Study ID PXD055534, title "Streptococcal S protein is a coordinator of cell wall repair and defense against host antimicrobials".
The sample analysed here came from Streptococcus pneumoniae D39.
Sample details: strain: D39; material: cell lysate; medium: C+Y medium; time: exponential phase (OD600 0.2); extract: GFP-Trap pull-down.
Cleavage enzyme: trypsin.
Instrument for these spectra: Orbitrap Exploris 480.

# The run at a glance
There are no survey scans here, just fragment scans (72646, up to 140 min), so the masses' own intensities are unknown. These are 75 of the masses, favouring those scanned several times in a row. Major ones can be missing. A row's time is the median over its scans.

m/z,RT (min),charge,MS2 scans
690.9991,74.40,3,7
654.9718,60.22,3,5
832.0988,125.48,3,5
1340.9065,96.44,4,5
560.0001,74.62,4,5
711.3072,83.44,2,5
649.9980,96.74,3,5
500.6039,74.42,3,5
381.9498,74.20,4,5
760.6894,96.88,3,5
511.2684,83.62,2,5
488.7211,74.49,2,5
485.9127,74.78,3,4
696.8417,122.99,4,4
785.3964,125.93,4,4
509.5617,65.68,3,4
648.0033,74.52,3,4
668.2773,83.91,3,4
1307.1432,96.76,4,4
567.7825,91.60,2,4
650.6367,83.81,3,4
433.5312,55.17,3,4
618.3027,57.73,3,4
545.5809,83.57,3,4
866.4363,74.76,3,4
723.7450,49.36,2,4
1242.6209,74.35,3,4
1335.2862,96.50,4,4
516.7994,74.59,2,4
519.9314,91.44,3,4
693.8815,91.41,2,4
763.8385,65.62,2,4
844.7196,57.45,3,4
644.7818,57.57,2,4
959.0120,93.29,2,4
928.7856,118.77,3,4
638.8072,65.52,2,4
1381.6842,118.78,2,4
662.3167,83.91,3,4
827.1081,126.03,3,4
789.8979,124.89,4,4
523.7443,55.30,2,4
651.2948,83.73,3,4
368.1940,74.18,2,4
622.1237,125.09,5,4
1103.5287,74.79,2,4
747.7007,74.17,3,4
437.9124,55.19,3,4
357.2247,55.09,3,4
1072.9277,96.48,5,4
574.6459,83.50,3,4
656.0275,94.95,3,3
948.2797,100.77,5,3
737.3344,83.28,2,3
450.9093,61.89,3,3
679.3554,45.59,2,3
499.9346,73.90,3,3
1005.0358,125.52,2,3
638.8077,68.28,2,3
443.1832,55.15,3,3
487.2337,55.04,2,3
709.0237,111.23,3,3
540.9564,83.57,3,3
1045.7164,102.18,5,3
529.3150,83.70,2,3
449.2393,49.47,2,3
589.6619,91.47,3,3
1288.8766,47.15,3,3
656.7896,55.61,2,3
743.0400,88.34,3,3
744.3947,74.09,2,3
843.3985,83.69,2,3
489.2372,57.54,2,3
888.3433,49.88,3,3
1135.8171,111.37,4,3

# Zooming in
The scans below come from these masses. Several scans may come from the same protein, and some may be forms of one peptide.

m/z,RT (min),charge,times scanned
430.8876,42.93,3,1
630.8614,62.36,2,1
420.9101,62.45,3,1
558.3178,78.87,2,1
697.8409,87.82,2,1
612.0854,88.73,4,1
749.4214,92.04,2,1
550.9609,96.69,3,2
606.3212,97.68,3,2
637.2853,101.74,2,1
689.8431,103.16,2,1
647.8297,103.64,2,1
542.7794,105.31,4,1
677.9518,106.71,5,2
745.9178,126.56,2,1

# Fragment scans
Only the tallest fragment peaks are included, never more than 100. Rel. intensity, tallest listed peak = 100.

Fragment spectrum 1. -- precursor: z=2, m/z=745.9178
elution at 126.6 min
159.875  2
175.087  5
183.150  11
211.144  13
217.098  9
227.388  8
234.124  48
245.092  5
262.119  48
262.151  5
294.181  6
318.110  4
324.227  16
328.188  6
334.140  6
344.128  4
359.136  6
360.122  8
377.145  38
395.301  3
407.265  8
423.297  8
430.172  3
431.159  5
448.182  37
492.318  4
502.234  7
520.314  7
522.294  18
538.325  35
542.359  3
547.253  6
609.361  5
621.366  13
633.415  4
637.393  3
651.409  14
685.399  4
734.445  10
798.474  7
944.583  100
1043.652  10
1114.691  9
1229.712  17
Peaks accounted for: 294.18 is y2, 407.27 is y3, 522.29 is y4, 621.37 is y5, 734.45 is y6, 944.58 is y8, 1043.65 is y9, 1114.69 is y10, 1229.71 is y11, 262.12 is b2, 377.15 is b3, 448.18 is b4, 547.25 is b5, 245.09 is b2-NH3, 359.14 is b3-H2O, 360.12 is b3-NH3, 430.17 is b4-H2O, 431.16 is b4-NH3, 234.12 is a2, 183.15 is PL-CO internal, 211.14 is PL internal, 324.23 is PLL internal, 328.19 is LVD internal, 334.14 is FDA internal, 423.30 is VPLL internal, 538.33 is PLLVD internal, 651.41 is PLLVDI internal
Rank 1: NFDAVPLLVDIFK (confidence 99%)

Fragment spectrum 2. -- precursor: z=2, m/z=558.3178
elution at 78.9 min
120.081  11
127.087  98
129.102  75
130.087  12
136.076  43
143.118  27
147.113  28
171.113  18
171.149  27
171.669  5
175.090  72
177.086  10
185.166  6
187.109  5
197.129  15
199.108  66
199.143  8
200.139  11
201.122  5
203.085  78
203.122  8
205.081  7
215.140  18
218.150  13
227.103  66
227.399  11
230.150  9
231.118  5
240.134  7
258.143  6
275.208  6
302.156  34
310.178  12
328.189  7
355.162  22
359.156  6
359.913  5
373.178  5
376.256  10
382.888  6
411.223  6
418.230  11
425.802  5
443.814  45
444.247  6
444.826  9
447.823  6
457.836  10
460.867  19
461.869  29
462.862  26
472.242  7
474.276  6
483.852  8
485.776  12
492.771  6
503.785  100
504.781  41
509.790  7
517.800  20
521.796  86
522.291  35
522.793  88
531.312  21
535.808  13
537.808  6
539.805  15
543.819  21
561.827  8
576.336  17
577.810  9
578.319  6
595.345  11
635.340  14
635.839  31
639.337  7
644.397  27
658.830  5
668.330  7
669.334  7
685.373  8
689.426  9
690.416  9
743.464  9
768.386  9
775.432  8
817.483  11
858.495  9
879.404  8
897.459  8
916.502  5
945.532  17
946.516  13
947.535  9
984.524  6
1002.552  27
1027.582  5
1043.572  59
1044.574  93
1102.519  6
Peaks accounted for: 147.11 is y1, 218.15 is y2, 418.23 is y4, 531.31 is y5, 644.40 is y6, 743.46 is y7, 858.50 is y8, 945.53 is y9, 1002.55 is y10, 171.11 is b2, 258.14 is b3, 373.18 is b4, 472.24 is b5, 129.10 is y1-H2O, 130.09 is y1-NH3, 200.14 is y2-H2O, 201.12 is y2-NH3, 984.52 is y10-H2O, 492.77 is y10-H2O++, 240.13 is b3-H2O, 355.16 is b4-H2O, 143.12 is a2, 230.15 is a3, 444.25 is a5
Rank 1: LGSDVLIAEAK (confidence 90%)

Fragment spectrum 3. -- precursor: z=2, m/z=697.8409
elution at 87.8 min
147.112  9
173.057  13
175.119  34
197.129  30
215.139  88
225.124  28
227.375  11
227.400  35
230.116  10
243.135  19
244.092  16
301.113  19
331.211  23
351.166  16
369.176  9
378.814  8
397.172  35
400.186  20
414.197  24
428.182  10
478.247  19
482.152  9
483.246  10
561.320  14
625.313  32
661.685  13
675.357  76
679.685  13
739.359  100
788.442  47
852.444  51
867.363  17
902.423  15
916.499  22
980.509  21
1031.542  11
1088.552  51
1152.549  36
Peaks accounted for: 175.12 is y1, 331.21 is y3, 478.25 is y4, 625.31 is y5, 739.36 is y6, 852.44 is y7, 980.51 is y8, 1152.55 is y10, 243.14 is b2, 561.32 is y5-CH4SO, 675.36 is y6-CH4SO, 788.44 is y7-CH4SO, 916.50 is y8-CH4SO, 1088.55 is y10-CH4SO, 225.12 is b2-H2O, 397.17 is b4-H2O, 215.14 is a2, 173.06 is GD internal, 244.09 is DQ internal, 301.11 is GDQ internal, 414.20 is LGDQ internal
Rank 1: ELGDQINFM[Oxidation]GVR (confidence 99%)

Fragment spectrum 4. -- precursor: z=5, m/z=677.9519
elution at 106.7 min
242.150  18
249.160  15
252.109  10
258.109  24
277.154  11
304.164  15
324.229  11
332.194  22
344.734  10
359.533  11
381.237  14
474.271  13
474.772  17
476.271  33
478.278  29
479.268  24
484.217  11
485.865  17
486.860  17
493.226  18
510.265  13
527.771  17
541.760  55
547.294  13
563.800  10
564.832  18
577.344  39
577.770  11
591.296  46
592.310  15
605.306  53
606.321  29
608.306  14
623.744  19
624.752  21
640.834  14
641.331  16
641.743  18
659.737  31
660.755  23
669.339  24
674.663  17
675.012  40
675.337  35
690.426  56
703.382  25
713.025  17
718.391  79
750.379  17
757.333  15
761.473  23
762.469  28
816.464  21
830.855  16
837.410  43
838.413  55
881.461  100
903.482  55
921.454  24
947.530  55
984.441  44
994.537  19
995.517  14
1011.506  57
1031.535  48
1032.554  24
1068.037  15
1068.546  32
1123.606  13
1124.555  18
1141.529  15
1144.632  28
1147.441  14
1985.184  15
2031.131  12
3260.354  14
Peaks accounted for: 476.27 is y4, 605.31 is y5, 718.39 is y6, 881.46 is y7, 994.54 is y8, 1123.61 is y9, 277.15 is b2, 541.76 is b8++, 591.30 is b9++, 640.83 is b10++, 1011.51 is b17++, 674.66 is b17+++, 1068.04 is b18++, 249.16 is a2, 474.27 is FQVV internal, 493.23 is YLES internal, 641.33 is b10++ isotope, 1068.55 is b18++ isotope
Rank 1: LYQHHQFQVVMKPSPSNIQELYLESLEK (confidence 90%)

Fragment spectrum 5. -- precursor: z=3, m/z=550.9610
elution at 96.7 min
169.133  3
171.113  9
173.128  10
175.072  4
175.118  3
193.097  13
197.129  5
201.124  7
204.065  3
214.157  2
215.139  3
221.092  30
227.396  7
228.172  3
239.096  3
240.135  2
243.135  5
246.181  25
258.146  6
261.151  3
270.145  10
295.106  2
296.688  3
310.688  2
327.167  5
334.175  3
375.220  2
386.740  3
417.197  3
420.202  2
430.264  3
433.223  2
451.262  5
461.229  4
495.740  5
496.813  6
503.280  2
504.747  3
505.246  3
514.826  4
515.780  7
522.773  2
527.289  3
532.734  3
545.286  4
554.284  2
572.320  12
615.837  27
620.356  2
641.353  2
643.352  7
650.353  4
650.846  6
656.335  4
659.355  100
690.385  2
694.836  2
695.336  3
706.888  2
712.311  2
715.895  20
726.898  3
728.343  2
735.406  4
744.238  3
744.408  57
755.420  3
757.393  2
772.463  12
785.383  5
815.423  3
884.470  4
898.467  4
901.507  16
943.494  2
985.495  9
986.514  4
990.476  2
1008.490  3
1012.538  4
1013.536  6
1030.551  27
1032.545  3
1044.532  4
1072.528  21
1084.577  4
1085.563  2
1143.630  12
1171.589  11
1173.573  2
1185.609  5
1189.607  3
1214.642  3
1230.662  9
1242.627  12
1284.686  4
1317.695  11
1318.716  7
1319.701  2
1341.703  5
Peaks accounted for: 246.18 is y2, 375.22 is y3, 503.28 is y4, 772.46 is y6, 386.74 is y6++, 901.51 is y7, 451.26 is y7++, 1030.55 is y8, 515.78 is y8++, 1143.63 is y9, 572.32 is y9++, 1230.66 is y10, 615.84 is y10++, 1317.70 is y11, 659.36 is y11++, 715.90 is y12++, 744.41 is y13++, 221.09 is b2, 334.18 is b3, 228.17 is y2-H2O, 243.14 is y4-H2O++, 884.47 is y7-NH3, 1012.54 is y8-H2O, 1013.54 is y8-NH3, 650.35 is y11-H2O++, 650.85 is y11-NH3++, 706.89 is y12-H2O++, 735.41 is y13-H2O++, 694.84 is b12-NH3++, 193.10 is a2, 545.29 is parent-NH3+++, 171.11 is GI internal, 173.13 is IS-CO internal, 175.07 is SS internal, 201.12 is IS internal, 240.14 is GIS-H2O internal, 258.15 is GIS internal, 417.20 is SSLE internal, 527.29 is ELRQ internal, 695.34 is b12-NH3++ isotope
Rank 1: YGISSLEELRQEVK (confidence 99%)

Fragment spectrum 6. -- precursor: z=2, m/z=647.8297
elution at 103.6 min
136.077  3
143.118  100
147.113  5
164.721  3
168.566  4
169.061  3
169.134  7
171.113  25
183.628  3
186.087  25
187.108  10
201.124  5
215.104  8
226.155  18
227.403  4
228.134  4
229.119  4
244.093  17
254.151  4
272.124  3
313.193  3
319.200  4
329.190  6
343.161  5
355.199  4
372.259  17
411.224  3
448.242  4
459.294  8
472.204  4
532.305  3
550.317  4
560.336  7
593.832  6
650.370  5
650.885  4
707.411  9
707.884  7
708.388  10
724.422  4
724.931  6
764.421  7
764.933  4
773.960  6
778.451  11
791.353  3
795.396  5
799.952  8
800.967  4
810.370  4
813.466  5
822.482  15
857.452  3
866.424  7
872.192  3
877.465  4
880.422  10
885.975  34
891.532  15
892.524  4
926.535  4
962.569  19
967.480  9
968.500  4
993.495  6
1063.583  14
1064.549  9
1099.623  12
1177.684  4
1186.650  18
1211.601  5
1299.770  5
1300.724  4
Peaks accounted for: 147.11 is y1, 319.20 is y3, 448.24 is y4, 795.40 is y7, 866.42 is y8, 967.48 is y9, 215.10 is b2, 201.12 is y2-NH3, 411.22 is b4-H2O, 187.11 is a2
Rank 1: DVLTAAFEETAK (confidence 90%)
Further peaks fit a co-eluting peptide: AVGDALDLSHALAFTSPKK, 3+, precursor 647.69. Ions: 171.11 is b2, 228.13 is b3, 343.16 is b4, 459.29 is y4, 707.41 is y6, 778.45 is y7, 891.53 is y8, 962.57 is y9

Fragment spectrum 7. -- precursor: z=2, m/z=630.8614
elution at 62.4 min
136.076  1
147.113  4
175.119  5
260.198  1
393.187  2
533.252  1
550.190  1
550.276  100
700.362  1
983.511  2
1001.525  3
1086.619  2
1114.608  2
Peaks accounted for: 147.11 is y1, 260.20 is y2, 700.36 is b6, 1001.53 is b9, 1114.61 is b10, 983.51 is b9-H2O, 1086.62 is a10
Rank 1: ALREETLTSLK (confidence 90%)

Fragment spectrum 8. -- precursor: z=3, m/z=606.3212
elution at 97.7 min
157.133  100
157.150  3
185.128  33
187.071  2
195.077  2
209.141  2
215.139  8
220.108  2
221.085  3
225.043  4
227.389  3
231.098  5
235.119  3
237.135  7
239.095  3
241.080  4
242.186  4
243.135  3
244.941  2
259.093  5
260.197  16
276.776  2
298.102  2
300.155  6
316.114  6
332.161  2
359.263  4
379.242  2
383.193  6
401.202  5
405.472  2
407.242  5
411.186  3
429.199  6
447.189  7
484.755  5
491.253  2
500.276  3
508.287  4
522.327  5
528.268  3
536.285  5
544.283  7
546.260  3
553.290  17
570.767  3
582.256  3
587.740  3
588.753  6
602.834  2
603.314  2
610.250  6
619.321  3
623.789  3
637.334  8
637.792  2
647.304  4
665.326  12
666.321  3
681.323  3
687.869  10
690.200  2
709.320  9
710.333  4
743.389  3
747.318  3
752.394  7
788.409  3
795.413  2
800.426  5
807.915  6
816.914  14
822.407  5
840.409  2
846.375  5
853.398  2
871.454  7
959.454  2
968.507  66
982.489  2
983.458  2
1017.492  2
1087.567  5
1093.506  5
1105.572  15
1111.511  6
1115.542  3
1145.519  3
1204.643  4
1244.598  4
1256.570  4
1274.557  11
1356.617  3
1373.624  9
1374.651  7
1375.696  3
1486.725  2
Peaks accounted for: 260.20 is y2, 359.26 is y3, 522.33 is y4, 800.43 is y6, 871.45 is y7, 968.51 is y8, 484.76 is y8++, 1105.57 is y9, 553.29 is y9++, 1204.64 is y10, 687.87 is y12++, 752.39 is y13++, 816.91 is y14++, 185.13 is b2, 242.19 is y2-H2O, 1087.57 is y9-H2O, 544.28 is y9-H2O++, 743.39 is y13-H2O++, 807.92 is y14-H2O++, 157.13 is a2, 187.07 is EG internal, 209.14 is VH-CO internal, 215.14 is LE-CO internal, 231.10 is EE-CO internal, 235.12 is HP internal, 237.14 is VH internal, 241.08 is EE-H2O internal, 243.14 is LE internal, 259.09 is EE internal, 298.10 is EEG-H2O internal, 300.16 is EGL internal, 316.11 is EEG internal, 332.16 is PAY internal, 407.24 is GLVH internal, 429.20 is LEEG internal, 447.19 is PAYD internal, 610.25 is PAYDY internal, 709.32 is PAYDYV internal
Rank 1: ALEEGLVHPAYDYVLK (confidence 99%)

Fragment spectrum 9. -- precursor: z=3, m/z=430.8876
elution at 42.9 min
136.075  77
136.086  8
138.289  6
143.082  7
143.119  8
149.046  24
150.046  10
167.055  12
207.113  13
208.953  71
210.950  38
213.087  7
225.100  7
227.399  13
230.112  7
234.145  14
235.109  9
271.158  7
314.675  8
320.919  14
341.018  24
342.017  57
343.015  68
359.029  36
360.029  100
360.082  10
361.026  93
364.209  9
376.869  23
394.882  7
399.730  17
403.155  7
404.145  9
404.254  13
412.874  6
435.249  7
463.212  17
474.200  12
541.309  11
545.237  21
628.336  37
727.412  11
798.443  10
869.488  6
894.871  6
Peaks accounted for: 234.15 is y2, 404.25 is y4, 541.31 is y5, 271.16 is y5++, 628.34 is y6, 314.68 is y6++, 727.41 is y7, 364.21 is y7++, 798.44 is y8, 399.73 is y8++, 869.49 is y9, 435.25 is y9++, 403.16 is b3-H2O, 404.15 is b3-NH3, 474.20 is b4-H2O, 545.24 is b5-H2O, 463.21 is b9-H2O++, 230.11 is a2, 136.08 is immonium Y
Rank 1: QEYAAVSHGISK with an M+1 precursor (confidence 99%)

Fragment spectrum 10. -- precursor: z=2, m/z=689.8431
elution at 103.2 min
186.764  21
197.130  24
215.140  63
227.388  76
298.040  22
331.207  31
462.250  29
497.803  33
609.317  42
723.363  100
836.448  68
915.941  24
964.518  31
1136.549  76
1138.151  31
Relative to scan 3, the neutral mass is about 16.00 Da lighter. Shared peaks include that scan's y3. Moved by the same mass: scan 3's y4 to 462.25, y5 to 609.32, y6 to 723.36, y7 to 836.45, y8 to 964.52.
Peaks accounted for: 331.21 is y3, 462.25 is y4, 609.32 is y5, 723.36 is y6, 836.45 is y7, 964.52 is y8, 1136.55 is y10, 215.14 is a2
Rank 1: ELGDQINFMGVR (confidence 99%)

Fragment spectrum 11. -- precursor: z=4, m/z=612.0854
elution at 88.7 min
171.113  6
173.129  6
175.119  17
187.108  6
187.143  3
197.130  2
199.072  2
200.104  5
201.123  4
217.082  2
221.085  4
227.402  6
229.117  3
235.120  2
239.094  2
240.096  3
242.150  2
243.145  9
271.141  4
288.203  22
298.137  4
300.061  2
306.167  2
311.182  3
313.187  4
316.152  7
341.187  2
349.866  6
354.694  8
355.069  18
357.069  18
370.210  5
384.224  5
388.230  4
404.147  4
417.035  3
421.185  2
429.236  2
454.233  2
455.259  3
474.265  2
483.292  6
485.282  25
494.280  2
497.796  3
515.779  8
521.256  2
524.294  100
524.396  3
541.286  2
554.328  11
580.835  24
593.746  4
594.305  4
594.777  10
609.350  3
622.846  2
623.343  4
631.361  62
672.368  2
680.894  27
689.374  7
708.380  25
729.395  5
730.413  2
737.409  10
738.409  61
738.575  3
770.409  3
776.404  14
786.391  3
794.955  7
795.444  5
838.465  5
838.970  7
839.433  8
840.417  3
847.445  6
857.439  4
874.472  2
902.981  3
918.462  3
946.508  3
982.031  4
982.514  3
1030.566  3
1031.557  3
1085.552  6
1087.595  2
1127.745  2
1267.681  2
Peaks accounted for: 175.12 is y1, 541.29 is y5, 271.14 is y5++, 737.41 is y7, 524.29 is y10++, 349.87 is y10+++, 580.84 is y11++, 631.36 is y12++, 680.89 is y13++, 738.41 is y14++, 794.96 is y15++, 838.47 is y16++, 902.98 is y17++, 946.51 is y18++, 982.03 is y19++, 171.11 is b2, 242.15 is b3, 370.21 is b4, 483.29 is b5, 554.33 is b6, 770.41 is b8, 857.44 is b9, 1085.55 is b11, 1030.57 is y10-NH3, 515.78 is y10-NH3++, 622.85 is y12-NH3++, 729.40 is y14-H2O++, 623.34 is b7-H2O, 839.43 is b9-H2O, 840.42 is b9-NH3, 173.13 is SI-CO internal, 197.13 is PV internal, 199.07 is SE-H2O internal, 200.10 is AQ internal, 201.12 is SI internal, 217.08 is SE internal, 229.12 is ID internal, 311.18 is PGR internal, 313.19 is AQL internal, 316.15 is SID internal, 384.22 is AAQL internal, 429.24 is IDVT internal, 838.97 is y16++ isotope
Rank 1: VAAQLASESIDVTLPGRPVATGHR (confidence 99%)

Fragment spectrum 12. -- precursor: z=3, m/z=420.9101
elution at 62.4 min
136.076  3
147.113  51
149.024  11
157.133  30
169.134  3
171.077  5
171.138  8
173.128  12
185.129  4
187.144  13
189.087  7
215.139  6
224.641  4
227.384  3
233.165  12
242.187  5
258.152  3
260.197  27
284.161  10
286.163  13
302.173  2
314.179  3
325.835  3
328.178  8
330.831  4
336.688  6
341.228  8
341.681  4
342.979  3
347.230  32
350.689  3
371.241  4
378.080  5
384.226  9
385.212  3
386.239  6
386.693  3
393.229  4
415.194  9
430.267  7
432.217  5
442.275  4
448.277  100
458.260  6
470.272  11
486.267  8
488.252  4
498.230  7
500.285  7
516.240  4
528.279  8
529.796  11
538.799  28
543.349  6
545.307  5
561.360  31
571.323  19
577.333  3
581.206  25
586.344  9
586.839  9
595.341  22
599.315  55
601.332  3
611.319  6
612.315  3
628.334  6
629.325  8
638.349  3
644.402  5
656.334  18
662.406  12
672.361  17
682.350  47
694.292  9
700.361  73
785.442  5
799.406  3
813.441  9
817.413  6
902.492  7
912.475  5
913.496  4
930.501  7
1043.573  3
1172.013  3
The same neutral mass as scan 7, at another charge and at about the same time. Shared peaks include scan 7's b6, y1 and y2.
Peaks accounted for: 147.11 is y1, 260.20 is y2, 347.23 is y3, 448.28 is y4, 224.64 is y4++, 561.36 is y5, 662.41 is y6, 538.80 is y9++, 595.34 is y10++, 185.13 is b2, 341.23 is b3, 470.27 is b4, 599.32 is b5, 700.36 is b6, 350.69 is b6++, 813.44 is b7, 242.19 is y2-H2O, 430.27 is y4-H2O, 543.35 is y5-H2O, 644.40 is y6-H2O, 902.49 is y8-H2O, 529.80 is y9-H2O++, 586.34 is y10-H2O++, 682.35 is b6-H2O, 341.68 is b6-H2O++, 157.13 is a2, 442.28 is a4, 571.32 is a5, 171.08 is TS-H2O internal, 187.14 is TL-CO internal, 189.09 is TS internal, 215.14 is TL internal, 284.16 is LTS-H2O internal, 302.17 is LTS internal, 415.19 is REE internal, 516.24 is REET internal, 528.28 is LREE internal
Rank 1: ALREETLTSLK (confidence 99%)

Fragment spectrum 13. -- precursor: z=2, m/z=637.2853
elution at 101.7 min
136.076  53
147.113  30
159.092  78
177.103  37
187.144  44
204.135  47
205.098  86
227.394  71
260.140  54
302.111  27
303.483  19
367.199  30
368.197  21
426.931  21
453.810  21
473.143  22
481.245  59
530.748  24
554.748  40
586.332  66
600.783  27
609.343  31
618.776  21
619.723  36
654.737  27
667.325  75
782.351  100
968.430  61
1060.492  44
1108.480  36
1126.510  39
Peaks accounted for: 147.11 is y1, 204.14 is y2, 367.20 is y3, 481.25 is y4, 667.33 is y5, 782.35 is y6, 968.43 is y7, 1126.51 is y9, 205.10 is b2, 1108.48 is y9-H2O, 554.75 is y9-H2O++, 177.10 is a2, 136.08 is immonium Y, 159.09 is immonium W
Rank 1: FGTWDWNYGK (confidence 99%)

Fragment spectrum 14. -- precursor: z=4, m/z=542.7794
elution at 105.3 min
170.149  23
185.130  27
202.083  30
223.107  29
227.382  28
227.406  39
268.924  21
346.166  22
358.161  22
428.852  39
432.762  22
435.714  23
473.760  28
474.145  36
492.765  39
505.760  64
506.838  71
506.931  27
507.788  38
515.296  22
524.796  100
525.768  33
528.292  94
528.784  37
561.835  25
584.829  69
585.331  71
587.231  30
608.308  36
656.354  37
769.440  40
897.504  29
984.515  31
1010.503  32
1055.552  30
Peaks accounted for: 656.35 is y5, 769.44 is y6, 897.50 is y7, 984.52 is y8, 492.77 is y8++, 1055.55 is y9, 528.29 is y9++, 584.83 is y10++, 474.15 is b4, 587.23 is b5, 202.08 is a2, 358.16 is DEL internal, 585.33 is y10++ isotope
Rank 1: NDDELLSNVIASQIESHKR (confidence 90%)

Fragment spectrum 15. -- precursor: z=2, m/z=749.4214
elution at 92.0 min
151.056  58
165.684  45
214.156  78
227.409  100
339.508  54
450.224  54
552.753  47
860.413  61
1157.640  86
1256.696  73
Peaks accounted for: 860.41 is y7, 1157.64 is y10, 1256.70 is y11, 214.16 is a2
Rank 1: QLVALLTQQEQAR (confidence 65%) / something else (confidence 35%)

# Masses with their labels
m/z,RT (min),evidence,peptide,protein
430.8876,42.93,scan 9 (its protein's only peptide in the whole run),QEYAAVSHGISK with an M+1 precursor,pyrDB (rests on one peptide)
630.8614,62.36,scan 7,ALREETLTSLK,pheS
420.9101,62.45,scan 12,ALREETLTSLK,pheS
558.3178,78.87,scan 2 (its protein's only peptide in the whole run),LGSDVLIAEAK,Cyclic-di-AMP phosphodiesterase (A0A0H2ZQZ4) (rests on one peptide)
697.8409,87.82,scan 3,ELGDQINFM[Oxidation]GVR,pncB
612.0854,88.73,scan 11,VAAQLASESIDVTLPGRPVATGHR,pheS
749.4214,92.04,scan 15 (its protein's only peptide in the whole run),QLVALLTQQEQAR (uncertain),"PucR C-terminal helix-turn-helix domain-containing protein (A0A0H2ZP61), if the peptide is right (rests on one peptide)"
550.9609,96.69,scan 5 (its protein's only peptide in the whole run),YGISSLEELRQEVK,pyrDB (rests on one peptide)
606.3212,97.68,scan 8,ALEEGLVHPAYDYVLK,glyQ
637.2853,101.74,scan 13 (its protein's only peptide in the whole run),FGTWDWNYGK,lipoate--protein ligase (A0A0H2ZP81) (rests on one peptide)
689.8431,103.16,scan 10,ELGDQINFMGVR,pncB
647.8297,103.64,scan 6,DVLTAAFEETAK,pheS
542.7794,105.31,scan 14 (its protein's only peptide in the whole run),NDDELLSNVIASQIESHKR,tsaD (rests on one peptide)
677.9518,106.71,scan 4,LYQHHQFQVVMKPSPSNIQELYLESLEK,glyQ
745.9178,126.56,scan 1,NFDAVPLLVDIFK,pncB

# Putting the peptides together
- Scans 1, 3 and 10: 2 peptides of Nicotinate phosphoribosyltransferase (pncB, A0A0H2ZM51). These scans cover residues 247-258 and 406-418 of its 486 residues.
- Scans 4 and 8: 2 peptides of Glycine--tRNA ligase alpha subunit (glyQ, Q04JM7). These scans cover residues 75-102 and 227-242 of its 305 residues.
- Scans 5 and 9: 2 peptides of Dihydroorotate dehydrogenase B (NAD(+)), catalytic subunit (pyrDB, Q97R65). These scans cover residues 110-121 and 295-308 of its 312 residues.
- Scans 6, 7, 11 and 12: 3 peptides of Phenylalanine--tRNA ligase alpha subunit (pheS, Q04LU1). These scans cover residues 10-20, 71-82 and 89-112 of its 348 residues.